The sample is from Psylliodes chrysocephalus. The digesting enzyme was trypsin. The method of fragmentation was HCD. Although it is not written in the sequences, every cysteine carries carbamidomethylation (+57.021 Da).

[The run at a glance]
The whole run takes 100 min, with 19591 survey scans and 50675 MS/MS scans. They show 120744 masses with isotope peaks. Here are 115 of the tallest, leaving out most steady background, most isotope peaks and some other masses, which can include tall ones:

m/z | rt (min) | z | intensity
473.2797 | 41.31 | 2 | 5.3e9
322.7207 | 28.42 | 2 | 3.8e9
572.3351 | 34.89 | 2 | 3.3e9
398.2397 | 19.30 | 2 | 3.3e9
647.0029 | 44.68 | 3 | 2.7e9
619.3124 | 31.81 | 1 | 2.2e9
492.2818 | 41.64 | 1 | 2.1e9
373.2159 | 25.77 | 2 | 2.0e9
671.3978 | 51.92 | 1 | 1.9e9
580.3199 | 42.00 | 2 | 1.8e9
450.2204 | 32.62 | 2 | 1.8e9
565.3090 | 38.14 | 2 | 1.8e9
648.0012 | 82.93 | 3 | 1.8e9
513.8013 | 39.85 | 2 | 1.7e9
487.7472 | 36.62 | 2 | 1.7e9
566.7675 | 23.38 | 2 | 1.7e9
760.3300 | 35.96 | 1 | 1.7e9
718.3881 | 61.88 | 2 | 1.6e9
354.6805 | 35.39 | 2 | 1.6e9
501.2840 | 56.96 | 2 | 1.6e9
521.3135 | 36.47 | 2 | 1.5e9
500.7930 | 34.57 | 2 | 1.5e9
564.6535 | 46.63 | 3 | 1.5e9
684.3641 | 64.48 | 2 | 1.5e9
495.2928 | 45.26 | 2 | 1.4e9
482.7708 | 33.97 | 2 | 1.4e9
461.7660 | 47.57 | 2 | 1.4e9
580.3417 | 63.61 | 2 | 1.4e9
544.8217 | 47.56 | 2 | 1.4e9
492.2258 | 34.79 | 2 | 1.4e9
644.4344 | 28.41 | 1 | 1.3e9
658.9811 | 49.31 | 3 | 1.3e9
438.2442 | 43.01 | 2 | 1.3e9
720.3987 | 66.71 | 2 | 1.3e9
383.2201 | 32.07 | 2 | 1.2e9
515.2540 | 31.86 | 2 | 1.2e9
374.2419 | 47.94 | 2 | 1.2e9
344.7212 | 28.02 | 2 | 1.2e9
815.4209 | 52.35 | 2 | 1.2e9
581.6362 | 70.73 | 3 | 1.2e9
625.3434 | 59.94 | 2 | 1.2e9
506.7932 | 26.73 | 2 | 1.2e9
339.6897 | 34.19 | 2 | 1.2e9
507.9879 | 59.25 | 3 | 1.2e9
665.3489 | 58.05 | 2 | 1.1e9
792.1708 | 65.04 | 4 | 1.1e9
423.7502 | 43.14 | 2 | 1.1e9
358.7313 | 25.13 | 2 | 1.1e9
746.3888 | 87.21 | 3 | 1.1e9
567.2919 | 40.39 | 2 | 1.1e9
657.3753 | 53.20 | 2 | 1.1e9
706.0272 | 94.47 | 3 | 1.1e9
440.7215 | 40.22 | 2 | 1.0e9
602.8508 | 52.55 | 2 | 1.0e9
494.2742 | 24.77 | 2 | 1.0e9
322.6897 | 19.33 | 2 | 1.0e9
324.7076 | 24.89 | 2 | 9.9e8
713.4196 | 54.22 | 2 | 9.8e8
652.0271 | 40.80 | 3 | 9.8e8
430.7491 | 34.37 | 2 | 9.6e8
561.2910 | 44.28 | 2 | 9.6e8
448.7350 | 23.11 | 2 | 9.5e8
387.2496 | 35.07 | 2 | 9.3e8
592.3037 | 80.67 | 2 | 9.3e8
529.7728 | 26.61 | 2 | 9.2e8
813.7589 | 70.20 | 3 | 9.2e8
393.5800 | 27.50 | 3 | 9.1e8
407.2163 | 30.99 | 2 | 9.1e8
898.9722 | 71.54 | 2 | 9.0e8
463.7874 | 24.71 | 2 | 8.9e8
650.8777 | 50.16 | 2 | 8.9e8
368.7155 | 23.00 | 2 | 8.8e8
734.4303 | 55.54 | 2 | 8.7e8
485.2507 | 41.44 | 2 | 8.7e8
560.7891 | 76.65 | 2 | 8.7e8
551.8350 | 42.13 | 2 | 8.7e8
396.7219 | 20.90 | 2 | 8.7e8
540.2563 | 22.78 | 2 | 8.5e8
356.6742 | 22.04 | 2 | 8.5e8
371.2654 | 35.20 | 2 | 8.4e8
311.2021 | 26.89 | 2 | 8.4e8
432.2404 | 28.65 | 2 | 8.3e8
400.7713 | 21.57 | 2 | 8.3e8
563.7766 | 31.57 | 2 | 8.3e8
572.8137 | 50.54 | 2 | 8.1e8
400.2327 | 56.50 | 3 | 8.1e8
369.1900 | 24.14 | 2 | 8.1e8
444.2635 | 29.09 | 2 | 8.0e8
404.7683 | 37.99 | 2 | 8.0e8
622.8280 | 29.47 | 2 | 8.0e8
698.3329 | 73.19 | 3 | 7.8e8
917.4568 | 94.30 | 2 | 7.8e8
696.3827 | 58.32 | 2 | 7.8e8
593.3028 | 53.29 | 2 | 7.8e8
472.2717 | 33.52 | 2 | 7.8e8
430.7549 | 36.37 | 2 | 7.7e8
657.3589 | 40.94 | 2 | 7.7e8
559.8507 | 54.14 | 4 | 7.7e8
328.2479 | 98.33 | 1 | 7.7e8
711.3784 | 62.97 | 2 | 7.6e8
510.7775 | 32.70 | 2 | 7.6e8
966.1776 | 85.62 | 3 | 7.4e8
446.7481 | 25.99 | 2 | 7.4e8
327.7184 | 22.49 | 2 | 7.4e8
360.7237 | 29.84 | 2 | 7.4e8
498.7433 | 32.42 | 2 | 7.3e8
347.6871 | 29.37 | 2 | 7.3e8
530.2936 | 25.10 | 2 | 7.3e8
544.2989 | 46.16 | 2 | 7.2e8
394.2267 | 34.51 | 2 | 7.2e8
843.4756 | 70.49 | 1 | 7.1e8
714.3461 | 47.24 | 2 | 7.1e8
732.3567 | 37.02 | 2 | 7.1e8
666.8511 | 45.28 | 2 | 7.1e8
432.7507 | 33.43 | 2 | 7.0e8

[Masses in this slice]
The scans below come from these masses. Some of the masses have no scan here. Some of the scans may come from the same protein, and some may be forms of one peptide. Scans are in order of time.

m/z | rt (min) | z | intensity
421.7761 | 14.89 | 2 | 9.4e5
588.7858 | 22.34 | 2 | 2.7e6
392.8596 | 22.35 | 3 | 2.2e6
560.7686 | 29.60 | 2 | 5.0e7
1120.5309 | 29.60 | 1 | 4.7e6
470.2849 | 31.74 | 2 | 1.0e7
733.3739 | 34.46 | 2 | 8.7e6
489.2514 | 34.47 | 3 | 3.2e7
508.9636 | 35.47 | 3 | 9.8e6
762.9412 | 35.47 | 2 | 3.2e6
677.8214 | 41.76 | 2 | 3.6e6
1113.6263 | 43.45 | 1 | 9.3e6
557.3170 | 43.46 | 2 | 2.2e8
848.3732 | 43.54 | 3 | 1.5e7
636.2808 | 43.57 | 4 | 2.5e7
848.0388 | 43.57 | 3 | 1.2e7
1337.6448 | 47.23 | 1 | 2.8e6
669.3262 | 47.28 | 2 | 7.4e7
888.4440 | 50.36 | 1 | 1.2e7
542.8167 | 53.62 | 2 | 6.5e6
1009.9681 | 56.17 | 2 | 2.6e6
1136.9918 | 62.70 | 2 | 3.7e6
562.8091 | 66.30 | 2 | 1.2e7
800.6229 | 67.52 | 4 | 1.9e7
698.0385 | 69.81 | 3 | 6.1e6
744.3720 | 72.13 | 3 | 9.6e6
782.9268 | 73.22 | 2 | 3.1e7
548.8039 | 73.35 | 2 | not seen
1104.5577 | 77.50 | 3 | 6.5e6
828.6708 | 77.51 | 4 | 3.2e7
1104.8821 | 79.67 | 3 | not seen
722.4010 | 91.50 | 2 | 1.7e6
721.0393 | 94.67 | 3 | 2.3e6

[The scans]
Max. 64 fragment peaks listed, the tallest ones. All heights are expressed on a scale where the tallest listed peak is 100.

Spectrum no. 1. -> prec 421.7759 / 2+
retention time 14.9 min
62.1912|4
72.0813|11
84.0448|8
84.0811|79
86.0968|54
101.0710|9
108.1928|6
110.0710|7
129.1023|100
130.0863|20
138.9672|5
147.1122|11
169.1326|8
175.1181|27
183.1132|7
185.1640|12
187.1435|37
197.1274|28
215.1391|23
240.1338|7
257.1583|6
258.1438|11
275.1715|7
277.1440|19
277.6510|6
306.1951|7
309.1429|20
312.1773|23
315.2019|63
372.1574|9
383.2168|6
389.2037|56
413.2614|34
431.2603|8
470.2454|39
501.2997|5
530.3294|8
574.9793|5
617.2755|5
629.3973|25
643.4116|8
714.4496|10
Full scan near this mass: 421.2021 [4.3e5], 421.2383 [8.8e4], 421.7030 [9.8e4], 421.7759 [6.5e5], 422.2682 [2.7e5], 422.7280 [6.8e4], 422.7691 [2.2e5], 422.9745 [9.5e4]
Matched peaks: y1 +K at 147.1122, y2 +Q at 275.1715, y4 +GV at 431.2603, y5 +V at 530.3294, y6 +L at 643.4116, y7 +A at 714.4496, y1-H2O at 129.1023, y1-NH3 at 130.0863, y2-NH3 at 258.1438, y5-NH3++ at 257.1583, b2-NH3 at 183.1132, precursor-NH3++ at 413.2614, immonium V at 72.0813, immonium Q-NH3 at 84.0448, immonium K-NH3 at 84.0811, immonium L/I at 86.0968, immonium Q at 101.0710
Possible identities:
- KALVGVQK (confident, 99%)
From: ADF-H domain-containing protein (PSYICH_LOCUS6932, A0A9P0CVM0)

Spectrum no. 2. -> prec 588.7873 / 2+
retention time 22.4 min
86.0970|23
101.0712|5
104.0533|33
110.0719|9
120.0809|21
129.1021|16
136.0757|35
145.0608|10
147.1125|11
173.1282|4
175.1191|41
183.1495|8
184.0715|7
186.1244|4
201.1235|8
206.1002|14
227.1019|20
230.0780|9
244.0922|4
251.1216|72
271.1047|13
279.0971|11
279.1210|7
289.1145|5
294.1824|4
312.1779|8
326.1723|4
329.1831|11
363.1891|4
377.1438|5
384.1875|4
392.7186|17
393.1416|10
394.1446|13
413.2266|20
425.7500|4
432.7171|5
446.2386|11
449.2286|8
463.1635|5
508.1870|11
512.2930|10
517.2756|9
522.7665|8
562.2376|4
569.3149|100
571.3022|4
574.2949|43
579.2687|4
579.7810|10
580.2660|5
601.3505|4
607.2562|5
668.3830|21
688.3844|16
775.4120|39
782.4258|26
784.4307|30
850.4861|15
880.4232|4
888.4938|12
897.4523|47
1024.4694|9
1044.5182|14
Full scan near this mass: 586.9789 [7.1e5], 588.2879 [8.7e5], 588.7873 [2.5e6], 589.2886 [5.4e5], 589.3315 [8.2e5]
Matched peaks: y1 +R at 175.1191, y4 +SPS at 446.2386, y5 +A at 517.2756, y6 +G at 574.2949, y8 +PI at 784.4307, y8++ at 392.7186, b2 +YD at 279.0971, b3 +N at 393.1416, precursor-H2O++ at 579.7810, precursor-NH3++ at 580.2660, internal IGAS at 329.1831, immonium L/I at 86.0970, immonium Y at 136.0757
Possible identities:
- YDNPIGASPSR (confident, 99%)
From: Uncharacterized protein (PSYICH_LOCUS4752, A0A9P0CTI7)

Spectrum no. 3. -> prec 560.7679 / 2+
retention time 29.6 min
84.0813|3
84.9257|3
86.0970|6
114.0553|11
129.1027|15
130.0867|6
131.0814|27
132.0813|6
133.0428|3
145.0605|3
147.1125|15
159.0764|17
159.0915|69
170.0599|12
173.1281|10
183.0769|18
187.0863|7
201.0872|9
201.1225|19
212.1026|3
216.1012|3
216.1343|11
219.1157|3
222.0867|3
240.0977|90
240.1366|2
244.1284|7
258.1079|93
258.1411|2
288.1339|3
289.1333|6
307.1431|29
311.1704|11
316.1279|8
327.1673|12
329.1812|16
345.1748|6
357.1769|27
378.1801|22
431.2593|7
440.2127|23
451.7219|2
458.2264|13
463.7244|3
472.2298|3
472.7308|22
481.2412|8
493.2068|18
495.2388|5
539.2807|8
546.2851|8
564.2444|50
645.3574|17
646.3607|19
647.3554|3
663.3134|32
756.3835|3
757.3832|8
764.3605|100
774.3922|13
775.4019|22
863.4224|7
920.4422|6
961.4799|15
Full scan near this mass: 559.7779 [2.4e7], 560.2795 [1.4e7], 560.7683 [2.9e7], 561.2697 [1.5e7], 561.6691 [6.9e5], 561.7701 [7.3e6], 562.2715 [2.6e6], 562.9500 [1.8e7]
Matched peaks: y1 +K at 147.1125, y2 +C at 307.1431, y3 +A at 378.1801, y4 +D at 493.2068, y5 +A at 564.2444, y6 +V at 663.3134, y7 +T at 764.3605, y8 +V at 863.4224, y9 +G at 920.4422, b1 +(+42.01)-A at 114.0553, b2 +S at 201.0872, b3 +G at 258.1079, b4 +V at 357.1769, b5 +T at 458.2264, y1-H2O at 129.1027, y1-NH3 at 130.0867, y2-H2O at 289.1333, y9-H2O++ at 451.7219, y10-H2O++ at 495.2388, b2-H2O at 183.0769, b3-H2O at 240.0977, b5-H2O at 440.2127, b6-H2O at 539.2807, a4 at 329.1812, internal SG at 145.0605, internal VT-CO at 173.1281, internal VT at 201.1225, internal SGV at 244.1284, internal SGVT at 345.1748, immonium K-NH3 at 84.0813, immonium C(cam) at 133.0428
Possible identities:
- (+42.01)-ASGVTVADACK (confident, 99%)
From: ADF-H domain-containing protein (PSYICH_LOCUS6932, A0A9P0CVM0)

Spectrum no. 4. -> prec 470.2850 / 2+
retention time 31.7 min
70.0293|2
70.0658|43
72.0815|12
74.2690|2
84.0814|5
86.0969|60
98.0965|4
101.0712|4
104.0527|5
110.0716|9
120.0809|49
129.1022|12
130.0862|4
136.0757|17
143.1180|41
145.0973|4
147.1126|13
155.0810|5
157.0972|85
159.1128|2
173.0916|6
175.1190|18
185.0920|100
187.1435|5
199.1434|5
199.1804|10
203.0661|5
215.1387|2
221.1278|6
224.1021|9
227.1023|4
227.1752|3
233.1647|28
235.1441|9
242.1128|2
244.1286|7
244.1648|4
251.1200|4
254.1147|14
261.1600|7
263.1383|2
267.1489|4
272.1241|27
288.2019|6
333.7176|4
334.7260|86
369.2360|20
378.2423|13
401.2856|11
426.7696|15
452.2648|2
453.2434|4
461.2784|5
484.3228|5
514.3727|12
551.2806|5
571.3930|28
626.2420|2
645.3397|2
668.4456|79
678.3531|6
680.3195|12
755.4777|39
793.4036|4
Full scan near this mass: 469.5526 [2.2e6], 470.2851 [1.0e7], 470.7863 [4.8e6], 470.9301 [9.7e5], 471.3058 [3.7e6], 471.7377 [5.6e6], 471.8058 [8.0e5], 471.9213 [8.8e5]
Matched peaks: y1 +R at 175.1190, y2 +L at 288.2019, y3 +I at 401.2856, y4 +L at 514.3727, y5 +G at 571.3930, y6 +P at 668.4456, y6++ at 334.7260, y7 +S at 755.4777, y7++ at 378.2423, y8++ +P at 426.7696, b2 +SP at 185.0920, b3 +S at 272.1241, y7-H2O++ at 369.2360, b3-H2O at 254.1147, a2 at 157.0972, a3 at 244.1286, precursor-H2O++ at 461.2784, internal PG at 155.0810, internal LI-CO at 199.1804, internal SPG-H2O at 224.1021, internal LI at 227.1752, internal SPG at 242.1128, immonium P at 70.0658, immonium L/I at 86.0969
Possible identities:
- SPSPGLILR (confident, 99%)
From: Uncharacterized protein (PSYICH_LOCUS4752, A0A9P0CTI7)

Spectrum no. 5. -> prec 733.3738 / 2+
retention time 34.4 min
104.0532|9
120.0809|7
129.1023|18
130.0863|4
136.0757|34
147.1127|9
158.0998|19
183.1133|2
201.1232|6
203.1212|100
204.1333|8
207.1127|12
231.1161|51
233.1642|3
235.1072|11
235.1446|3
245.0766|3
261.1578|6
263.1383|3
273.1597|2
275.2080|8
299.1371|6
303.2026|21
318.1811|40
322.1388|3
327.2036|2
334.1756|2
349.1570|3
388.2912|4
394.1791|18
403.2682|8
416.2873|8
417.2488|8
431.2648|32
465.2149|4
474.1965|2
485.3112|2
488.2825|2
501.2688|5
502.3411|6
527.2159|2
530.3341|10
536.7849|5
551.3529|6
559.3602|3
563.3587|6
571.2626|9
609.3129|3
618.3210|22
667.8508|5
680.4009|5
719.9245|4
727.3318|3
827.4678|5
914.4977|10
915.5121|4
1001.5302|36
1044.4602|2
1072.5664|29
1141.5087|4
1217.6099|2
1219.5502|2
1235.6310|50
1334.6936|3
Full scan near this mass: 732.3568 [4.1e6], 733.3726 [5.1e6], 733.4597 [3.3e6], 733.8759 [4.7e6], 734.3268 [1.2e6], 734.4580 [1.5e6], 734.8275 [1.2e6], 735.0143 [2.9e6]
Matched peaks: y1 +K at 147.1127, y2 +K at 275.2080, y3 +L at 388.2912, y4 +Y at 551.3529, y5 +E at 680.4009, y6 +F at 827.4678, y7 +S at 914.4977, y8 +S at 1001.5302, y8++ at 501.2688, y9 +A at 1072.5664, y9++ at 536.7849, y10 +Y at 1235.6310, y10++ at 618.3210, y11 +V at 1334.6936, y11++ at 667.8508, b2 +MV at 231.1161, b3 +Y at 394.1791, b4 +A at 465.2149, y1-H2O at 129.1023, y1-NH3 at 130.0863, y10-H2O at 1217.6099, y10-H2O++ at 609.3129, a2 at 203.1212, internal YA-CO at 207.1127, internal YA at 235.1072, internal VY-CO at 235.1446, internal VY at 263.1383, internal YAS at 322.1388, internal VYA at 334.1756, internal SFEY at 527.2159, immonium M at 104.0532, immonium F at 120.0809, immonium Y at 136.0757
Possible identities:
- MVYASSFEYLKK (confident, 99%)
From: ADF-H domain-containing protein (PSYICH_LOCUS6932, A0A9P0CVM0)

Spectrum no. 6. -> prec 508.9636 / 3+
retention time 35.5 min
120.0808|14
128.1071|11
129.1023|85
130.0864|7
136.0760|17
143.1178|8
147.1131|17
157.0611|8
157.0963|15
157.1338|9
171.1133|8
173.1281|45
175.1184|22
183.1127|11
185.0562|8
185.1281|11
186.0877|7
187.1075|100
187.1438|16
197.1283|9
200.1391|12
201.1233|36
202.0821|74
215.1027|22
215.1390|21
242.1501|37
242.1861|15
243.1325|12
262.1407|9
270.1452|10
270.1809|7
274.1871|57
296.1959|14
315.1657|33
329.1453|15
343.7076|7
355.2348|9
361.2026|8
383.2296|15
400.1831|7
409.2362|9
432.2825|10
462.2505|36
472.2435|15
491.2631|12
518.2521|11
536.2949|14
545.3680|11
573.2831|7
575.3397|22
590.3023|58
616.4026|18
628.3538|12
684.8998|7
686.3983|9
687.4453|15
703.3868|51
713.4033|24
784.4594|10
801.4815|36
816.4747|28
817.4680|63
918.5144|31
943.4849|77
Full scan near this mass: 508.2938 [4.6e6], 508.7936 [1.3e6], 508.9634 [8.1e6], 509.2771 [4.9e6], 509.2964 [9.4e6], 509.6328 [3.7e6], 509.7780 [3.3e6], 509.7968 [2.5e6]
Matched peaks: y1 +R at 175.1184, y2 +V at 274.1871, y4 +ED at 518.2521, y9 at 943.4849, y9++ at 472.2435, y10++ +K at 536.2949, y12++ +AL at 628.3538, y13++ +L at 684.8998, y14++ +G at 713.4033, b2 +VG at 157.0963, b3 +L at 270.1809, a2 at 129.1023, a3 at 242.1861, internal GLA at 242.1501, internal GLAL at 355.2348
Possible identities:
- VGLALKPGTGIEDVR (confident, 99%)
From: Ribulose-phosphate 3-epimerase (PSYICH_LOCUS12911, A0A9P0D7Z8)
Likely also present: SNLLQTWR [z=2] - b2 at 202.0821, b3 at 315.1657, y4 at 590.3023, y5 at 703.3868, y6 at 816.4747

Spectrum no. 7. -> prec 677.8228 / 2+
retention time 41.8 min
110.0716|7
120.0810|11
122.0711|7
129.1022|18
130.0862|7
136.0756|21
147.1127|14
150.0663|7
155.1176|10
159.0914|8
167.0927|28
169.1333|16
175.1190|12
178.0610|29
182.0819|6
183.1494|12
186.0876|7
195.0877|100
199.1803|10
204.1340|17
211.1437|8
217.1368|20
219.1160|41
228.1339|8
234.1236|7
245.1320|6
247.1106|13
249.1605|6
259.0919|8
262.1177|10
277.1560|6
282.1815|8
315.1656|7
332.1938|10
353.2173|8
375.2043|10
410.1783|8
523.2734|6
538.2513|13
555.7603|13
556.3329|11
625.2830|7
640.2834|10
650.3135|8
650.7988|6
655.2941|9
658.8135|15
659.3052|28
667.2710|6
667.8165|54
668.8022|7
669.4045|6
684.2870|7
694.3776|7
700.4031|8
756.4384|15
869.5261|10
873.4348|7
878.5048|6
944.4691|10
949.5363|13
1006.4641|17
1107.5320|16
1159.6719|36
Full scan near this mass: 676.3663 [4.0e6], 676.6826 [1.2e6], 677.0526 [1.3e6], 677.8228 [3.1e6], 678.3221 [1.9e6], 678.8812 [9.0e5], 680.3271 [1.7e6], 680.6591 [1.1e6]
Matched peaks: y1 +K at 147.1127, y7 at 873.4348, y8 +A at 944.4691, y9 +Y at 1107.5320, b2 +M(+15.99)V at 247.1106, b3 +Y at 410.1783, y1-H2O at 129.1022, y1-NH3 at 130.0862, a2 at 219.1160, precursor-NH3++ at 668.8022, immonium F at 120.0810, immonium Y at 136.0756
Possible identities:
- M(+15.99)VYASSFEYLK selected as M+1 (tentative, 60%)
From: ADF-H domain-containing protein (PSYICH_LOCUS6932, A0A9P0CVM0), if the peptide is right

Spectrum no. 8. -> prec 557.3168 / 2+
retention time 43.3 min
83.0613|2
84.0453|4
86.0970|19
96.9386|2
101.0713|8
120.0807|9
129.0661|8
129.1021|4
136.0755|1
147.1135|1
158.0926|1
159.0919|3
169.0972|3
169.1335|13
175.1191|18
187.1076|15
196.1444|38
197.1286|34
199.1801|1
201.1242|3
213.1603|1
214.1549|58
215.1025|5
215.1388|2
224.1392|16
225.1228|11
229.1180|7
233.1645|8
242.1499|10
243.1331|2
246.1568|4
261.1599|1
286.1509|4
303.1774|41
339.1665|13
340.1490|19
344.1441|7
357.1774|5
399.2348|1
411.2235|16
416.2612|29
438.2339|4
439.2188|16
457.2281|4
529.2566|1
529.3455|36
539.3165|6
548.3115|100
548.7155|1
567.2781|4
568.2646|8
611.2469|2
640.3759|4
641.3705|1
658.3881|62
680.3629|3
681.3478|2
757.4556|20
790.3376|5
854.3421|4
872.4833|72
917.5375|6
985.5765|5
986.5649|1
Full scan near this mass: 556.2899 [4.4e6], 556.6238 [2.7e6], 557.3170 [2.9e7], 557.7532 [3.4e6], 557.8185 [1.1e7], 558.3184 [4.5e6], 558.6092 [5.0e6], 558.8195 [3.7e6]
Matched peaks: y1 +R at 175.1191, y2 +A at 246.1568, y3 +G at 303.1774, y4 +I at 416.2612, y5 +L at 529.3455, y6 +E at 658.3881, y7 +V at 757.4556, y8 +D at 872.4833, y9 +I at 985.5765, b2 +QI at 242.1499, b3 +D at 357.1774, y1-NH3 at 158.0926, y3-NH3 at 286.1509, y4-NH3 at 399.2348, y6-H2O at 640.3759, b2-H2O at 224.1392, b2-NH3 at 225.1228, b3-H2O at 339.1665, b3-NH3 at 340.1490, b4-H2O at 438.2339, b4-NH3 at 439.2188, b5-H2O at 567.2781, b5-NH3 at 568.2646, b6-H2O at 680.3629, b6-NH3 at 681.3478, a1 at 101.0713, a2 at 214.1549, precursor-H2O++ at 548.3115, internal GA at 129.0661, internal DV-CO at 187.1076, internal ID-CO at 201.1242, internal DV at 215.1025, internal EL-CO at 215.1388, internal ID at 229.1180, internal EL at 243.1331, internal DVE at 344.1441, internal IDVE at 457.2281, immonium E-H2O at 84.0453, immonium L/I at 86.0970
Possible identities:
- QIDVELIGAR (confident, 99%)
From: ADF-H domain-containing protein (PSYICH_LOCUS6932, A0A9P0CVM0)

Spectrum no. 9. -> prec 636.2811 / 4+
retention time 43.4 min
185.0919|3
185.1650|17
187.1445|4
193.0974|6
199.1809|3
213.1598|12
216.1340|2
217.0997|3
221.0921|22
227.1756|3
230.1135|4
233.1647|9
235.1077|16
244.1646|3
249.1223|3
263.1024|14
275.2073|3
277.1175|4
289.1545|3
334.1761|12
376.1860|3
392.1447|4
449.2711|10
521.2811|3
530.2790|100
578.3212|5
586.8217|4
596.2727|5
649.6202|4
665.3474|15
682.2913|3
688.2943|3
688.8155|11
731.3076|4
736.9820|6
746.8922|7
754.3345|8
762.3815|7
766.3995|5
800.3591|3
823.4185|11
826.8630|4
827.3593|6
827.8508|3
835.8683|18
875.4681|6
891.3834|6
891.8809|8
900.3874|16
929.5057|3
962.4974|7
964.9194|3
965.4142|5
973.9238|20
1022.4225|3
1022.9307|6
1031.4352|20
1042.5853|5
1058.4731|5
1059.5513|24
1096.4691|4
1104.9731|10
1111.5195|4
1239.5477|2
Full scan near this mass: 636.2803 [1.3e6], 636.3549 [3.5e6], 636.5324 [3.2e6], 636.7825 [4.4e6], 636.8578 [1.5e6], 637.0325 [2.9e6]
Matched peaks: y2 +KK at 275.2073, y4 +SS at 449.2711, y5 +E at 578.3212, y6 +S at 665.3474, y7 +T at 766.3995, y8 +G at 823.4185, y10 +CQ at 1111.5195, y12++ +HQ at 688.8155, y13++ +M at 754.3345, y14++ +Y at 835.8683, y15++ +E at 900.3874, y16++ +F at 973.9238, y16+++ at 649.6202, y17++ +D at 1031.4352, y18++ +F at 1104.9731, y18+++ at 736.9820, b2 +YG at 221.0921, b3 +L at 334.1761, b5 +FD at 596.2727, y4-H2O++ at 216.1340, y14-H2O++ at 826.8630, y14-NH3++ at 827.3593, y15-H2O++ at 891.3834, y15-NH3++ at 891.8809, y16-H2O++ at 964.9194, y16-NH3++ at 965.4142, y17-H2O++ at 1022.4225, y17-NH3++ at 1022.9307, y18-NH3++ at 1096.4691, a2 at 193.0974, internal FD-CO at 235.1077, internal FE-CO at 249.1223, internal FD at 263.1024, internal FE at 277.1175, internal LFD at 376.1860, internal DFE at 392.1447
Possible identities:
- YGLFDFEYMHQCQGTSESSKK (confident, 99%)
From: ADF-H domain-containing protein (PSYICH_LOCUS6932, A0A9P0CVM0)
Likely also present: VLPSICNEVLK [z=2] - b2 at 213.1598, y6 at 762.3815, y7 at 875.4681, y8 at 962.4974, y9 at 1059.5513

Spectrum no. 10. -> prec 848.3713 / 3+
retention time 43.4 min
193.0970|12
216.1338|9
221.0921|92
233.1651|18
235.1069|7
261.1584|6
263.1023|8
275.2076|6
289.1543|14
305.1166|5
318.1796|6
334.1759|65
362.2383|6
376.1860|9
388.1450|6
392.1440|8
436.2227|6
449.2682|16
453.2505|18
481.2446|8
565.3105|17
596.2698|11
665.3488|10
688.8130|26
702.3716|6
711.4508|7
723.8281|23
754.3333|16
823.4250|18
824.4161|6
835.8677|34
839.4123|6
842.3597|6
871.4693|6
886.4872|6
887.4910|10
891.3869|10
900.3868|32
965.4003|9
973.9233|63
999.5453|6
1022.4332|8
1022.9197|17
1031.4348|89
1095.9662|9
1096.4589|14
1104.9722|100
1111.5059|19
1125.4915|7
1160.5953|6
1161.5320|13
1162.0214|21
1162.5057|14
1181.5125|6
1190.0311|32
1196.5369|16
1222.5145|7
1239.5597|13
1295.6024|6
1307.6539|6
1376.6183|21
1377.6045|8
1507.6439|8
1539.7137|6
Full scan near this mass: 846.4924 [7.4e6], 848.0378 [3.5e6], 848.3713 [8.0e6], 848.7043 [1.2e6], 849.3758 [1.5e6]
Matched peaks: y2 +KK at 275.2076, y3 +S at 362.2383, y4 +S at 449.2682, y6 +SE at 665.3488, y8 +GT at 823.4250, y10 +CQ at 1111.5059, y11 +Q at 1239.5597, y12 +H at 1376.6183, y12++ at 688.8130, y13 +M at 1507.6439, y13++ at 754.3333, y14++ +Y at 835.8677, y15++ +E at 900.3868, y16++ +F at 973.9233, y17++ +D at 1031.4348, y18++ +F at 1104.9722, y20++ +GL at 1190.0311, b2 +YG at 221.0921, b3 +L at 334.1759, b4 +F at 481.2446, b5 +D at 596.2698, y4-H2O++ at 216.1338, y15-H2O++ at 891.3869, y16-NH3++ at 965.4003, y17-H2O++ at 1022.4332, y17-NH3++ at 1022.9197, y18-H2O++ at 1095.9662, y18-NH3++ at 1096.4589, y20-NH3++ at 1181.5125, a2 at 193.0970, a4 at 453.2505, precursor-NH3+++ at 842.3597, internal LF-CO at 233.1651, internal FD-CO at 235.1069, internal LF at 261.1584, internal FD at 263.1023, internal GLF at 318.1796, internal LFD at 376.1860, internal DFE at 392.1440
Possible identities:
- YGLFDFEYMHQCQGTSESSKK selected as M+1 (confident, 99%)
From: ADF-H domain-containing protein (PSYICH_LOCUS6932, A0A9P0CVM0)

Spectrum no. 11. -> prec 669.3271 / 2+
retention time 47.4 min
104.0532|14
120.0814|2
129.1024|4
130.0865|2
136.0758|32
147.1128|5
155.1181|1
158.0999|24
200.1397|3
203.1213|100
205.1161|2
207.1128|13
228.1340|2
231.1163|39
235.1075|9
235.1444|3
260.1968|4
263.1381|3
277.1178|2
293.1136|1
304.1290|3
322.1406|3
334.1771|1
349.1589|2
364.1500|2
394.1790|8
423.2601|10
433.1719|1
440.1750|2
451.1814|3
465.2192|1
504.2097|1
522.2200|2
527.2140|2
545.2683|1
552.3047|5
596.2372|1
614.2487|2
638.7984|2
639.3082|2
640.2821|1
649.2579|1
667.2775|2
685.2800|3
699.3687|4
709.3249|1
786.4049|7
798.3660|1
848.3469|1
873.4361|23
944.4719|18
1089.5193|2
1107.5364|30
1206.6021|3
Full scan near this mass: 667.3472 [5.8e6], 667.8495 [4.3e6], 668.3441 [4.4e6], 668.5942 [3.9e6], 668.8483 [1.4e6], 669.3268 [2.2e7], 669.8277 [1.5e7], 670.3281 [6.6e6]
Against scan 5, this peptide measures about 128.09 Da lighter. Recurring here: scan 5's b2, b3, b4 and y1. Moved by the same mass: that scan's y3 to 260.1968 (y2 here), y4 to 423.2601 (y3 here), y5 to 552.3047 (y4 here), y6 to 699.3687 (y5 here), y7 to 786.4049 (y6 here).
Matched peaks: y1 +K at 147.1128, y2 +L at 260.1968, y3 +Y at 423.2601, y4 +E at 552.3047, y5 +F at 699.3687, y6 +S at 786.4049, y7 +S at 873.4361, y8 +A at 944.4719, y9 +Y at 1107.5364, y10 +V at 1206.6021, b2 +MV at 231.1163, b3 +Y at 394.1790, b4 +A at 465.2192, y1-H2O at 129.1024, y1-NH3 at 130.0865, y9-H2O at 1089.5193, y9-H2O++ at 545.2683, a2 at 203.1213, internal YA-CO at 207.1128, internal YA at 235.1075, internal VY-CO at 235.1444, internal VY at 263.1381, internal FE at 277.1178, internal EY at 293.1136, internal YAS-H2O at 304.1290, internal YAS at 322.1406, internal VYA at 334.1771, internal SFE at 364.1500, internal SSFE at 451.1814, internal SFEY at 527.2140, immonium M at 104.0532, immonium F at 120.0814, immonium Y at 136.0758
Possible identities:
- MVYASSFEYLK (confident, 99%)
From: ADF-H domain-containing protein (PSYICH_LOCUS6932, A0A9P0CVM0)

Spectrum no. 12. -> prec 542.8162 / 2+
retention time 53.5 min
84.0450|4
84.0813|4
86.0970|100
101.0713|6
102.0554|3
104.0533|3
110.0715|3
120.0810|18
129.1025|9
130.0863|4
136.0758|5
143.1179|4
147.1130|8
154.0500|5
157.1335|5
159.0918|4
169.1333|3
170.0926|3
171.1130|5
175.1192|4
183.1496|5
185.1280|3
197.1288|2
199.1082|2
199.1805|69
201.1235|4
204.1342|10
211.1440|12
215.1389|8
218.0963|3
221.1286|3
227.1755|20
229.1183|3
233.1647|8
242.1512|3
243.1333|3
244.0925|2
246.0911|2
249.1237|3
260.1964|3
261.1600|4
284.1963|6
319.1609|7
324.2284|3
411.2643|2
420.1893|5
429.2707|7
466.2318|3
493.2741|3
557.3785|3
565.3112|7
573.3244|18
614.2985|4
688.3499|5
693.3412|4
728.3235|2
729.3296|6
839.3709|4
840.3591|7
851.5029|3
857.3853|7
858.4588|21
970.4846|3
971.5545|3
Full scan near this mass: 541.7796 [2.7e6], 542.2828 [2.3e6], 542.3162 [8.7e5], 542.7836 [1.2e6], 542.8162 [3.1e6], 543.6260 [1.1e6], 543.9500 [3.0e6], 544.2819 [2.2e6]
Matched peaks: y1 +K at 147.1130, y2 +L at 260.1964, y5 +PSE at 573.3244, y6 +D at 688.3499, y8 +GI at 858.4588, y9 +L at 971.5545, b2 +LL at 227.1755, b3 +G at 284.1963, y1-H2O at 129.1025, y1-NH3 at 130.0863, a2 at 199.1805, internal LG-CO at 143.1179, internal LG at 171.1130, internal ID-CO at 201.1235, internal EL-CO at 215.1389, internal ID at 229.1183, internal EL at 243.1333, immonium E-H2O at 84.0450, immonium K-NH3 at 84.0813, immonium L/I at 86.0970, immonium E at 102.0554
Possible identities:
- LLGIDPSELK (confident, 99%)
From: Myosin motor domain-containing protein (PSYICH_LOCUS3496, A0A9P0CE47)

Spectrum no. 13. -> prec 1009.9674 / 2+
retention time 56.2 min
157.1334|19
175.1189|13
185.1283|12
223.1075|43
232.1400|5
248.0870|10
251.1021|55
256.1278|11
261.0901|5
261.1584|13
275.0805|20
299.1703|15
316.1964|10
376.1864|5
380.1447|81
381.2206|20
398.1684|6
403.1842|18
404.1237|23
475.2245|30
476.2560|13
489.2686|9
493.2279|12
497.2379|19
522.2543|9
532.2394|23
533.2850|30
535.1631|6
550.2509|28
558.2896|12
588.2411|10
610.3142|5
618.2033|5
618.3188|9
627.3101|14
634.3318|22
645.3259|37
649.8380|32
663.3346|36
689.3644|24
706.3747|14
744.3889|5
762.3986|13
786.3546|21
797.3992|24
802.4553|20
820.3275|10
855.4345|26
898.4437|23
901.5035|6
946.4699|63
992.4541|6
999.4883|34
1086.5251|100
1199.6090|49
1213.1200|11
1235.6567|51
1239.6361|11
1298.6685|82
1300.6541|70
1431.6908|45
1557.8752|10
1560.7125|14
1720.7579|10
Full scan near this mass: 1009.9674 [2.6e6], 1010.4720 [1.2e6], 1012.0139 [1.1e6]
Matched peaks: y1 +R at 175.1189, y2 +G at 232.1400, y4 +PF at 476.2560, y5 +G at 533.2850, y6 +T at 634.3318, y7 +Y at 797.3992, y8 +T at 898.4437, y9 +T at 999.4883, y10 +S at 1086.5251, y11 +L at 1199.6090, y12 +T at 1300.6541, y13 +M at 1431.6908, y14 +E at 1560.7125, y15 +C at 1720.7579, b2 +AI at 185.1283, b3 +N at 299.1703, b5 +CE at 588.2411, b7 +MT at 820.3275, a2 at 157.1334, internal TGP at 256.1278, internal NCE at 404.1237, internal EMTL at 475.2245, internal NCEM at 535.1631
Possible identities:
- AINCEMTLSTTYTGPFGR (confident, 99%)
From: Uncharacterized protein (PSYICH_LOCUS4752, A0A9P0CTI7)

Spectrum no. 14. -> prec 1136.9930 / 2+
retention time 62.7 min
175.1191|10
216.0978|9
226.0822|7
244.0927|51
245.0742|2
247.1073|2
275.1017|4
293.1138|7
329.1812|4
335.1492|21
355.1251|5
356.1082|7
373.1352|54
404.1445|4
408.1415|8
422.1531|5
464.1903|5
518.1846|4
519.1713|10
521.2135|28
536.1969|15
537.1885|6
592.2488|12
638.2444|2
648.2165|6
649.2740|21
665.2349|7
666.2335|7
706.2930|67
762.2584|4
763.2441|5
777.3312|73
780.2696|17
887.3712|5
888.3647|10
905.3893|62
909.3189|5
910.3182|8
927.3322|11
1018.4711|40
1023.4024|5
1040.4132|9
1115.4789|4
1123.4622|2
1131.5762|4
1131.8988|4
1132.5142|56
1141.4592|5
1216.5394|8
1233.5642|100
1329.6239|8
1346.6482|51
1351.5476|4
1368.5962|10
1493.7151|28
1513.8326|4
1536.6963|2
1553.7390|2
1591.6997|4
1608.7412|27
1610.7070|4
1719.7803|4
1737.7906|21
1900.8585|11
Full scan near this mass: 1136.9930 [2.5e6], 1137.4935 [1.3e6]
Matched peaks: y1 +R at 175.1191, y2 +C at 335.1492, y3 +E at 464.1903, y4 +G at 521.2135, y5 +A at 592.2488, y6 +G at 649.2740, y7 +G at 706.2930, y8 +A at 777.3312, y9 +Q at 905.3893, y10 +L at 1018.4711, y11 +N at 1132.5142, y12 +T at 1233.5642, y13 +L at 1346.6482, y14 +F at 1493.7151, y15 +D at 1608.7412, y16 +E at 1737.7906, y17 +Y at 1900.8585, b2 +NE at 244.0927, b3 +E at 373.1352, b4 +Y at 536.1969, b5 +E at 665.2349, b6 +D at 780.2696, b7 +F at 927.3322, b8 +L at 1040.4132, b9 +T at 1141.4592, b11 +NL at 1368.5962, y9-H2O at 887.3712, y9-NH3 at 888.3647, y11-NH3 at 1115.4789, y12-NH3 at 1216.5394, y13-NH3 at 1329.6239, y16-H2O at 1719.7803, b2-H2O at 226.0822, b3-H2O at 355.1251, b3-NH3 at 356.1082, b4-H2O at 518.1846, b4-NH3 at 519.1713, b5-NH3 at 648.2165, b6-H2O at 762.2584, b6-NH3 at 763.2441, b7-H2O at 909.3189, b7-NH3 at 910.3182, b8-NH3 at 1023.4024, b9-H2O at 1123.4622, a2 at 216.0978, internal ED at 245.0742, internal EY-H2O at 275.1017, internal EY at 293.1138, internal LTN at 329.1812, internal EEY-H2O at 404.1445, internal YED at 408.1415, internal EEY at 422.1531
Possible identities:
- NEEYEDFLTNLQAGGAGECR (confident, 99%)
From: ADF-H domain-containing protein (PSYICH_LOCUS6932, A0A9P0CVM0)

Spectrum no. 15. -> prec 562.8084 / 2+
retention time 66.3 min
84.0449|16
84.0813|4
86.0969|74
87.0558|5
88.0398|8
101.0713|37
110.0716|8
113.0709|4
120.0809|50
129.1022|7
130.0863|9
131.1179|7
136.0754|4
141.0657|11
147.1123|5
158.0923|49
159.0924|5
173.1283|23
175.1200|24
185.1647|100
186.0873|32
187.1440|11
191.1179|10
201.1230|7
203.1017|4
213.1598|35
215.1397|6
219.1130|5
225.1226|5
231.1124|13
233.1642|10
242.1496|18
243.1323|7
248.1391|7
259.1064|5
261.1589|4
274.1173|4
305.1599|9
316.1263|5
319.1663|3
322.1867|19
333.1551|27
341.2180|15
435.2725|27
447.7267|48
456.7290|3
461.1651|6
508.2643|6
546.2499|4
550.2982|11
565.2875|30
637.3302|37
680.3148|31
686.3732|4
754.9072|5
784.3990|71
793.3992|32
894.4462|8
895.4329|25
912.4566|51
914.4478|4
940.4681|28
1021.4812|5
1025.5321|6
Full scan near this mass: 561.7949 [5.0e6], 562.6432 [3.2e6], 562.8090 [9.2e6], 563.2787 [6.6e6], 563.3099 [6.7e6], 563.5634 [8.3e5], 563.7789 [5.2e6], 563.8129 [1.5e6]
Matched peaks: y1 +R at 175.1200, y2 +F at 322.1867, y3 +L at 435.2725, y4 +D at 550.2982, y5 +S at 637.3302, y5++ at 319.1663, y6 +F at 784.3990, y7 +Q at 912.4566, y7++ at 456.7290, y8 +L at 1025.5321, b2 +VL at 213.1598, b3 +Q at 341.2180, y1-NH3 at 158.0923, y2-NH3 at 305.1599, y7-H2O at 894.4462, y7-NH3 at 895.4329, y7-H2O++ at 447.7267, a2 at 185.1647, internal LF-CO at 233.1642, internal LQ at 242.1496, internal LF at 261.1589, immonium Q-NH3 at 84.0449, immonium L/I at 86.0969, immonium D at 88.0398, immonium Q at 101.0713, immonium F at 120.0809
Possible identities:
- VLQFSDLFR (confident, 99%)
From: Myosin motor domain-containing protein (PSYICH_LOCUS3496, A0A9P0CE47)
Likely also present: NAFLDGWFR [z=2] - b2 at 186.0873, b3 at 333.1551, y3 at 508.2643, y4 at 565.2875, y5 at 680.3148, y6 at 793.3992, y7 at 940.4681

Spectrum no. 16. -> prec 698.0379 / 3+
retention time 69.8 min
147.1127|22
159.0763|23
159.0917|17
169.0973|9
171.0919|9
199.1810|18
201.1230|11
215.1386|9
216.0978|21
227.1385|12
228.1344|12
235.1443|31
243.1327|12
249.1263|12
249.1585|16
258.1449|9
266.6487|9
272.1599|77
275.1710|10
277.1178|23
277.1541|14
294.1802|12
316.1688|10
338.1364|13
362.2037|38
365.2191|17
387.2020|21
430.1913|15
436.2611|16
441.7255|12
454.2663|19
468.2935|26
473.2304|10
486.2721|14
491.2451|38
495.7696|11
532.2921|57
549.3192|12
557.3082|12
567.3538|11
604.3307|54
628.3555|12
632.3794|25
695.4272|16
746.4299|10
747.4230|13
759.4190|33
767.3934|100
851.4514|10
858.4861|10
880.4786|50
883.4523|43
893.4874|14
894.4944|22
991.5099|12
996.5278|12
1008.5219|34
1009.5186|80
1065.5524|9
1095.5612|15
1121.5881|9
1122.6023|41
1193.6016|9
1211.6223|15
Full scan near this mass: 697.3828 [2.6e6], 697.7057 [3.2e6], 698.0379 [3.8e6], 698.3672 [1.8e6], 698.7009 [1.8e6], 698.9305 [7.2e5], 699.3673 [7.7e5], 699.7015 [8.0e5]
Matched peaks: y1 +K at 147.1127, y2 +Q at 275.1710, y3 +S at 362.2037, y4 +E at 491.2451, y5 +L at 604.3307, y6 +Y at 767.3934, y7 +L at 880.4786, y9 +SQ at 1095.5612, b5 at 454.2663, b6 +L at 567.3538, b9 +NSD at 883.4523, b10 +L at 996.5278, b12 +SQ at 1211.6223, y2-NH3 at 258.1449, y4-H2O at 473.2304, y8-NH3 at 991.5099, y8-H2O++ at 495.7696, b11-H2O at 1065.5524, internal LNSD at 430.1913
Possible identities:
- IGPSVLNSDLSQLYLESQK selected as M+1 (confident, 99%)
From: Ribulose-phosphate 3-epimerase (PSYICH_LOCUS12911, A0A9P0D7Z8)

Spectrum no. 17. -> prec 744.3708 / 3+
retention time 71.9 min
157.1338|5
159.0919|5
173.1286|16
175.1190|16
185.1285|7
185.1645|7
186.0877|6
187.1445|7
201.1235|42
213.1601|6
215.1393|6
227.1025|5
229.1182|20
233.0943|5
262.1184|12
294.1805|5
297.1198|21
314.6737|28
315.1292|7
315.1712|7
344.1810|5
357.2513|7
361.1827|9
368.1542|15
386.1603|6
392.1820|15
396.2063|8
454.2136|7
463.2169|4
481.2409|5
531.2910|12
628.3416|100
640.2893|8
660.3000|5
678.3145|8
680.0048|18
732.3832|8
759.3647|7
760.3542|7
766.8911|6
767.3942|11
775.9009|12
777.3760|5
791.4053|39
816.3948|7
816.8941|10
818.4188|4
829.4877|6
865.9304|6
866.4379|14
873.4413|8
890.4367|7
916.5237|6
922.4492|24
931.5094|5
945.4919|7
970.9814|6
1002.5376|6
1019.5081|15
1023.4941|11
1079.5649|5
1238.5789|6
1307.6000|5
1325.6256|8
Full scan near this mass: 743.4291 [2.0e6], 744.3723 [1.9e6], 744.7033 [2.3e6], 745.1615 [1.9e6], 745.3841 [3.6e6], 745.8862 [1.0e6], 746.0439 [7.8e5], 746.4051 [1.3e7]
Matched peaks: y2 +FK at 294.1805, y3 +C at 454.2136, y4 +W at 640.2893, y6 +HI at 890.4367, y12++ at 816.3948, y13++ +V at 865.9304, b3 +EGQ at 315.1292, b4 +A at 386.1603, b3-H2O at 297.1198, b4-H2O at 368.1542, b5-H2O at 481.2409, immonium W at 159.0919, y12++ 13C at 816.8941, y13++ 13C at 866.4379
Possible identities:
- EGQALVALDQQWHIWCFK selected as M+2 (fairly confident, 90%)
From: Uncharacterized protein (PSYICH_LOCUS4752, A0A9P0CTI7)

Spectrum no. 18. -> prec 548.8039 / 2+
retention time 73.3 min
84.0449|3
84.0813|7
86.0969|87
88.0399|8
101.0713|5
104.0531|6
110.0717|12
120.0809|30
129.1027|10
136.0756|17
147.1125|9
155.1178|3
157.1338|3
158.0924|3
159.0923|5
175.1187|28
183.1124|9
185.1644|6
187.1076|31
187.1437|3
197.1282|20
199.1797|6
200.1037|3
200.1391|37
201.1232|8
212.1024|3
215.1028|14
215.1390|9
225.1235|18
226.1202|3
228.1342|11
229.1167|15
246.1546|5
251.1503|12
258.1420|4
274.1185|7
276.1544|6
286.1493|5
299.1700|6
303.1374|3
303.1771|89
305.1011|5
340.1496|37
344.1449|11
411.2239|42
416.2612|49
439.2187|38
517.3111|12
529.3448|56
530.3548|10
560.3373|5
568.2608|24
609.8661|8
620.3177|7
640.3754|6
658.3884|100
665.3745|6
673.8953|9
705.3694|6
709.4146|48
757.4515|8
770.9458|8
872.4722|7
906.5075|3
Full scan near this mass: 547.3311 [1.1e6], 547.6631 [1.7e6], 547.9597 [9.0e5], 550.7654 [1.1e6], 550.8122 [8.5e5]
Compared with scan 8, the neutral mass is about 17.03 Da lighter. Recurring here: that scan's y1, y2, y3, y4, y5, y6 and y7. Shifted by that mass: scan 8's b2 to 225.1235, b3 to 340.1496.
Matched peaks: y1 +R at 175.1187, y2 +A at 246.1546, y3 +G at 303.1771, y4 +I at 416.2612, y5 +L at 529.3448, y6 +E at 658.3884, y7 +V at 757.4515, b2 +(-17.03)-QI at 225.1235, b3 +D at 340.1496, b4 +V at 439.2187, b5 +E at 568.2608, y1-NH3 at 158.0924, y3-NH3 at 286.1493, y6-H2O at 640.3754, a1 at 84.0449, a2 at 197.1282, a4 at 411.2239, internal DV-CO at 187.1076, internal ID-CO at 201.1232, internal DV at 215.1028, internal ID at 229.1167, internal DVE at 344.1449, immonium L/I at 86.0969, immonium D at 88.0399, immonium Q at 101.0713
Possible identities:
- (-17.03)-QIDVELIGAR (confident, 99%)
From: ADF-H domain-containing protein (PSYICH_LOCUS6932, A0A9P0CVM0)

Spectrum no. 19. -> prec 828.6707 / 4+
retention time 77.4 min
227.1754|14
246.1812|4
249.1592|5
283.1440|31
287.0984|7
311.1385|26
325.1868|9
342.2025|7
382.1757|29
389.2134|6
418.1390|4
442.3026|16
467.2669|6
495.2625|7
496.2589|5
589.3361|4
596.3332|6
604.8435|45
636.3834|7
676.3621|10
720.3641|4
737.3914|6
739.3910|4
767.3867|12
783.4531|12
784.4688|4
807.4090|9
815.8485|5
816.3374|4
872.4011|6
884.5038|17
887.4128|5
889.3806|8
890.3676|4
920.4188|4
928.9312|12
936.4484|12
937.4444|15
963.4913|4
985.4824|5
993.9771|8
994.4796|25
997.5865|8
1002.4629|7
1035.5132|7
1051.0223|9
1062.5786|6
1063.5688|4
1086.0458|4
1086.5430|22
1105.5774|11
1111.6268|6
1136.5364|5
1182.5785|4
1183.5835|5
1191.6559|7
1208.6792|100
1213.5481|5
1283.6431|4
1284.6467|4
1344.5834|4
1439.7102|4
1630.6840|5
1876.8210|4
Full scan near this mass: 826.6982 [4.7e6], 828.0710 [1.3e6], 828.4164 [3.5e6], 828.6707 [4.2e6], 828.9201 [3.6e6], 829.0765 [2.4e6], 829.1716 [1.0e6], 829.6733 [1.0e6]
Matched peaks: y2 +VK at 246.1812, y4 +PV at 442.3026, y6 +GH at 636.3834, y7 +F at 783.4531, y8 +T at 884.5038, y9 +L at 997.5865, y10 +N at 1111.6268, y11 +P at 1208.6792, y11++ at 604.8435, b2 +LL at 227.1754, b3 +D at 342.2025, b13 at 1439.7102, b13++ at 720.3641, b17++ at 928.9312, b18++ +F at 1002.4629, y11-NH3 at 1191.6559, y11-NH3++ at 596.3332, b17-NH3++ at 920.4188, internal DNG at 287.0984, internal PNL at 325.1868, internal MDGN at 418.1390
Possible identities:
- LLDNGADYLHLDVMDGNFVPNLTFGHPVVK selected as M+1 (fairly confident, 90%)
From: Ribulose-phosphate 3-epimerase (PSYICH_LOCUS12911, A0A9P0D7Z8)

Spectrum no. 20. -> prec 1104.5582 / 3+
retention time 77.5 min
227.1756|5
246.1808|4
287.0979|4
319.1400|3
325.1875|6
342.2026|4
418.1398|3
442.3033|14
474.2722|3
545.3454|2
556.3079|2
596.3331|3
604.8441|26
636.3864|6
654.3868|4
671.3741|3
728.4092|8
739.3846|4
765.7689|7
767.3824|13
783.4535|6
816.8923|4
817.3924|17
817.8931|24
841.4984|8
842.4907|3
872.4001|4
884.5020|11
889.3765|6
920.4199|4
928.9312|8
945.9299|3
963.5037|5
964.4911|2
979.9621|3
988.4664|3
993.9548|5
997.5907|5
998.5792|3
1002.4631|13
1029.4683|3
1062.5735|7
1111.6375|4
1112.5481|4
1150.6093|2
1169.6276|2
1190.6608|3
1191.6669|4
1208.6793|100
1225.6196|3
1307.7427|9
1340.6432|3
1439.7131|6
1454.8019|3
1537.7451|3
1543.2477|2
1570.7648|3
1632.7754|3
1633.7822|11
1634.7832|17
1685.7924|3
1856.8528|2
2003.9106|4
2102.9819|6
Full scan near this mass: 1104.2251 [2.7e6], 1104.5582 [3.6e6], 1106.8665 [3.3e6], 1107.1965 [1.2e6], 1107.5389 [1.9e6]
Matched peaks: y2 +VK at 246.1808, y4 +PV at 442.3033, y6 +GH at 636.3864, y7 +F at 783.4535, y8 +T at 884.5020, y9 +L at 997.5907, y10 +N at 1111.6375, y10++ at 556.3079, y11 +P at 1208.6793, y11++ at 604.8441, y12 +V at 1307.7427, y12++ at 654.3868, y13 +F at 1454.8019, b2 +LL at 227.1756, b3 +D at 342.2026, b10 at 1112.5481, b11 +L at 1225.6196, b12 +D at 1340.6432, b13 +V at 1439.7131, b14 +M at 1570.7648, b15 +D at 1685.7924, b17 +GN at 1856.8528, b17++ at 928.9312, b18 +F at 2003.9106, b18++ at 1002.4631, b19 +V at 2102.9819, y11-H2O at 1190.6608, y11-NH3 at 1191.6669, y11-NH3++ at 596.3331, b17-NH3++ at 920.4199, b18-NH3++ at 993.9548, internal DNG at 287.0979, internal GNF at 319.1400, internal PNL at 325.1875, internal MDGN at 418.1398
Possible identities:
- LLDNGADYLHLDVMDGNFVPNLTFGHPVVK selected as M+1 (confident, 99%)
From: Ribulose-phosphate 3-epimerase (PSYICH_LOCUS12911, A0A9P0D7Z8)

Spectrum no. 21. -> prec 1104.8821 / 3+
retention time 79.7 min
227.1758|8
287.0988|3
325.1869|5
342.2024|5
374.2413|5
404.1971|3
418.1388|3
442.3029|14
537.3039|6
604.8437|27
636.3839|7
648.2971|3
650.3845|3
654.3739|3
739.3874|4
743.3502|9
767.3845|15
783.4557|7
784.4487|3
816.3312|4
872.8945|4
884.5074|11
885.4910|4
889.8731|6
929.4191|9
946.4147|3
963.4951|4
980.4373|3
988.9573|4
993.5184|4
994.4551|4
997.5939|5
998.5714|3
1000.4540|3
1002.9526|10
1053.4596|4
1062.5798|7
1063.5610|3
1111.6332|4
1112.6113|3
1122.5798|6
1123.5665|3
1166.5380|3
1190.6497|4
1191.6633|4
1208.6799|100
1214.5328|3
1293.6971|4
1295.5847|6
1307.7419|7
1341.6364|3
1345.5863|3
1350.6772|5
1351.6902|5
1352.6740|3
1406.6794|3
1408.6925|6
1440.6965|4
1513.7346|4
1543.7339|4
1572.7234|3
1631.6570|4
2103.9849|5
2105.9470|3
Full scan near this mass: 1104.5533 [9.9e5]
Matched peaks: y4 at 442.3029, y6 +GH at 636.3839, y7 +F at 783.4557, y8 +T at 884.5074, y9 +L at 997.5939, y10 +N at 1111.6332, y11 +P at 1208.6799, y11++ at 604.8437, y12 +V at 1307.7419, y12++ at 654.3739, b2 +LL at 227.1758, b3 +D at 342.2024, b12 at 1341.6364, b13 +V at 1440.6965, b17++ at 929.4191, b18++ +F at 1002.9526, b19 +V at 2103.9849, y11-H2O at 1190.6497, y11-NH3 at 1191.6633, b18-NH3++ at 994.4551, internal DGN at 287.0988, internal PNL at 325.1869, internal MDGN at 418.1388
Possible identities:
- LLDN(+0.98)GADYLHLDVMDGNFVPNLTFGHPVVK selected as M+1 (fairly confident, 90%)
From: Ribulose-phosphate 3-epimerase (PSYICH_LOCUS12911, A0A9P0D7Z8)

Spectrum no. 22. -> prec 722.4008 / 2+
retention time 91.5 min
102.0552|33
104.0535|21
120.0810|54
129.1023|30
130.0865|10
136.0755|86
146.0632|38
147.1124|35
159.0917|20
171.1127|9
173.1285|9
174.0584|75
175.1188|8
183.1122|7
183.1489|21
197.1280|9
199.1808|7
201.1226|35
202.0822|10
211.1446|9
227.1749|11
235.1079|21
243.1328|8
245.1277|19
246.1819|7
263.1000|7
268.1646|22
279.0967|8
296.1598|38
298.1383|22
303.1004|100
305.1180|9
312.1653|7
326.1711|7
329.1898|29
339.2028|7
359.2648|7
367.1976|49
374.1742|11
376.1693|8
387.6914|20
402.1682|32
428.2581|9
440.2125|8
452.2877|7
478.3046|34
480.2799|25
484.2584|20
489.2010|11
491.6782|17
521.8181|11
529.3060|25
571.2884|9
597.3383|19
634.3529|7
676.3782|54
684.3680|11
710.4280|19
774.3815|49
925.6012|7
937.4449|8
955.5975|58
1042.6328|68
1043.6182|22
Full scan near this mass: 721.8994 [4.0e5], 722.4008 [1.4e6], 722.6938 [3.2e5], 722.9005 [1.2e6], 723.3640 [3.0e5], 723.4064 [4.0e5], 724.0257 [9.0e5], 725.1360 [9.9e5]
Matched peaks: y1 +K at 147.1124, y2 +V at 246.1819, y3 +L at 359.2648, y8 at 955.5975, y8++ at 478.3046, y9 +S at 1042.6328, y9++ at 521.8181, b1 +(+42.01)-M at 174.0584, b2 +E at 303.1004, b3 +V at 402.1682, b4 +S at 489.2010, y1-H2O at 129.1023, y1-NH3 at 130.0865, a1 at 146.0632, a3 at 374.1742, internal PLCI at 484.2584, internal PLCII at 597.3383, internal PLCIIL at 710.4280, immonium E at 102.0552, immonium M at 104.0535
Possible identities:
- (+42.01)-MEVSPLCIILVK (confident, 99%)
From: GATOR complex protein NPRL3 (PSYICH_LOCUS15601, A0A9P0DEP6)

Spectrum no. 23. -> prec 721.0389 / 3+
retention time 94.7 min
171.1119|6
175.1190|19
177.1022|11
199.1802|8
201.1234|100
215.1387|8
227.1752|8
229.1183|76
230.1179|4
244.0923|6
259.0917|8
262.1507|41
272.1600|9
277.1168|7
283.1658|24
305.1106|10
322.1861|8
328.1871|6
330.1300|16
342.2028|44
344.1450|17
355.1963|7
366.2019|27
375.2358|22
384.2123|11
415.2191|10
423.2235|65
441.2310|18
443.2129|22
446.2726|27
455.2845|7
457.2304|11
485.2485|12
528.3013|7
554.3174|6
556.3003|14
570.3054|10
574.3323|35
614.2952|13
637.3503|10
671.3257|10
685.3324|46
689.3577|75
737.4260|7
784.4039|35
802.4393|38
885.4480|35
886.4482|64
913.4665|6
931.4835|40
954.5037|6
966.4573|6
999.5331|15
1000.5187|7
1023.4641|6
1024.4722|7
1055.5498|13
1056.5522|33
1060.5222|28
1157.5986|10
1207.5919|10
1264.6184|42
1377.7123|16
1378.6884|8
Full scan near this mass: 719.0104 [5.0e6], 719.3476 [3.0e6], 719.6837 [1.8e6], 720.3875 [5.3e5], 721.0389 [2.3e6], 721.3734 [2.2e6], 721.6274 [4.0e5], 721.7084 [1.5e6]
Matched peaks: y1 +R at 175.1190, y2 +S at 262.1507, y3 +L at 375.2358, y4 +A at 446.2726, y5 +Q at 574.3323, y6 +D at 689.3577, y7 +L at 802.4393, y8 +E at 931.4835, y9 +E at 1060.5222, y10 +F at 1207.5919, y11 +G at 1264.6184, y12 +L at 1377.7123, b2 +DI at 229.1183, b3 +I at 342.2028, b4 +L at 455.2845, b5 +D at 570.3054, b6 +D at 685.3324, b7 +V at 784.4039, b9 +LG at 954.5037, y8-H2O at 913.4665, a2 at 201.1234, internal LG at 171.1119, internal II-CO at 199.1802, internal II at 227.1752, internal DQ at 244.0923, internal EE at 259.0917, internal ALS at 272.1600, internal FE at 277.1168, internal DVL at 328.1871, internal DDV at 330.1300, internal LDD at 344.1450, internal LDDV at 443.2129, internal ILDD at 457.2304
Possible identities:
- DIILDDVLGFEELDQALSR (confident, 99%)
From: Myosin motor domain-containing protein (PSYICH_LOCUS3496, A0A9P0CE47)

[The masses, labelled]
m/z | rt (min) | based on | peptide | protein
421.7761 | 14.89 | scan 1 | KALVGVQK | ADF-H domain-containing protein (A0A9P0CVM0)
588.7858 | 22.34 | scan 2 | YDNPIGASPSR | Uncharacterized protein (A0A9P0CTI7)
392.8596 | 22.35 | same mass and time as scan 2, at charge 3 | YDNPIGASPSR | Uncharacterized protein (A0A9P0CTI7)
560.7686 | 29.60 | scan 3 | (+42.01)-ASGVTVADACK | ADF-H domain-containing protein (A0A9P0CVM0)
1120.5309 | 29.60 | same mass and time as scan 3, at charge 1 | (+42.01)-ASGVTVADACK | ADF-H domain-containing protein (A0A9P0CVM0)
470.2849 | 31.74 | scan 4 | SPSPGLILR | Uncharacterized protein (A0A9P0CTI7)
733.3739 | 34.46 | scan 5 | MVYASSFEYLKK | ADF-H domain-containing protein (A0A9P0CVM0)
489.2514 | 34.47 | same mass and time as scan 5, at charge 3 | MVYASSFEYLKK | ADF-H domain-containing protein (A0A9P0CVM0)
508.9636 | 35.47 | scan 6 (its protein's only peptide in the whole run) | VGLALKPGTGIEDVR | Ribulose-phosphate 3-epimerase (A0A9P0D7Z8) (rests on one peptide)
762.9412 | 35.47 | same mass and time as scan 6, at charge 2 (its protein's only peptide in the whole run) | VGLALKPGTGIEDVR | Ribulose-phosphate 3-epimerase (A0A9P0D7Z8) (rests on one peptide)
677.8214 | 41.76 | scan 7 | M(+15.99)VYASSFEYLK selected as M+1 (uncertain) | ADF-H domain-containing protein (A0A9P0CVM0), if the peptide is right
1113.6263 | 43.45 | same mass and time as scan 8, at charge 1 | QIDVELIGAR | ADF-H domain-containing protein (A0A9P0CVM0)
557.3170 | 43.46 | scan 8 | QIDVELIGAR | ADF-H domain-containing protein (A0A9P0CVM0)
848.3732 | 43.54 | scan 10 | YGLFDFEYMHQCQGTSESSKK selected as M+1 | ADF-H domain-containing protein (A0A9P0CVM0)
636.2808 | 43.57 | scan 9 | YGLFDFEYMHQCQGTSESSKK | ADF-H domain-containing protein (A0A9P0CVM0)
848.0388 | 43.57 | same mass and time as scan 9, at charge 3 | YGLFDFEYMHQCQGTSESSKK | ADF-H domain-containing protein (A0A9P0CVM0)
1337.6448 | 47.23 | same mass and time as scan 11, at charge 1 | MVYASSFEYLK | ADF-H domain-containing protein (A0A9P0CVM0)
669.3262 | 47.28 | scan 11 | MVYASSFEYLK | ADF-H domain-containing protein (A0A9P0CVM0)
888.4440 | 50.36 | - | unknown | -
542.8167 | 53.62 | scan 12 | LLGIDPSELK | Myosin motor domain-containing protein (A0A9P0CE47)
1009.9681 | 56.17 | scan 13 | AINCEMTLSTTYTGPFGR | Uncharacterized protein (A0A9P0CTI7)
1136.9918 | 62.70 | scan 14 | NEEYEDFLTNLQAGGAGECR | ADF-H domain-containing protein (A0A9P0CVM0)
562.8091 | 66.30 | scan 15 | VLQFSDLFR | Myosin motor domain-containing protein (A0A9P0CE47)
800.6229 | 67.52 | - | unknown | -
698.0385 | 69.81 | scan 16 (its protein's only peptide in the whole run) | IGPSVLNSDLSQLYLESQK selected as M+1 | Ribulose-phosphate 3-epimerase (A0A9P0D7Z8) (rests on one peptide)
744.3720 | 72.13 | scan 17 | EGQALVALDQQWHIWCFK selected as M+2 | Uncharacterized protein (A0A9P0CTI7)
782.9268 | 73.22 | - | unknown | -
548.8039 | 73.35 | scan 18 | (-17.03)-QIDVELIGAR | ADF-H domain-containing protein (A0A9P0CVM0)
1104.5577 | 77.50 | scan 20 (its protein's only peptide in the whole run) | LLDNGADYLHLDVMDGNFVPNLTFGHPVVK selected as M+1 | Ribulose-phosphate 3-epimerase (A0A9P0D7Z8) (rests on one peptide)
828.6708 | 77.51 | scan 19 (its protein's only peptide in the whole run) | LLDNGADYLHLDVMDGNFVPNLTFGHPVVK selected as M+1 | Ribulose-phosphate 3-epimerase (A0A9P0D7Z8) (rests on one peptide)
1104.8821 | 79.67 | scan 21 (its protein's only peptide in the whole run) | LLDN(+0.98)GADYLHLDVMDGNFVPNLTFGHPVVK selected as M+1 | Ribulose-phosphate 3-epimerase (A0A9P0D7Z8) (rests on one peptide)
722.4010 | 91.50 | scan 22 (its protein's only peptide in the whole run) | (+42.01)-MEVSPLCIILVK | GATOR complex protein NPRL3 (A0A9P0DEP6) (rests on one peptide)
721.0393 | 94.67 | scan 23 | DIILDDVLGFEELDQALSR | Myosin motor domain-containing protein (A0A9P0CE47)

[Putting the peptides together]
- Scans 1, 3, 5, 8, 9, 10, 11, 14 and 18: 7 peptides of ADF-H domain-containing protein (PSYICH_LOCUS6932, A0A9P0CVM0). These scans cover residues 2-12, 36-86 and 105-123 of its 148 residues. Scan 7 may belong here too.
- Scans 2, 4, 13 and 17: 4 peptides of Uncharacterized protein (PSYICH_LOCUS4752, A0A9P0CTI7). These scans cover residues 147-164, 321-329, 549-559 and 656-673 of its 762 residues.
- Scans 6, 16, 19, 20 and 21: 3 peptides of Ribulose-phosphate 3-epimerase (PSYICH_LOCUS12911, A0A9P0D7Z8). These scans cover residues 61-109 and 169-183 of its 280 residues.
- Scans 12, 15 and 23: 3 peptides of Myosin motor domain-containing protein (PSYICH_LOCUS3496, A0A9P0CE47). These scans cover residues 40-48, 307-325 and 378-387 of its 1094 residues.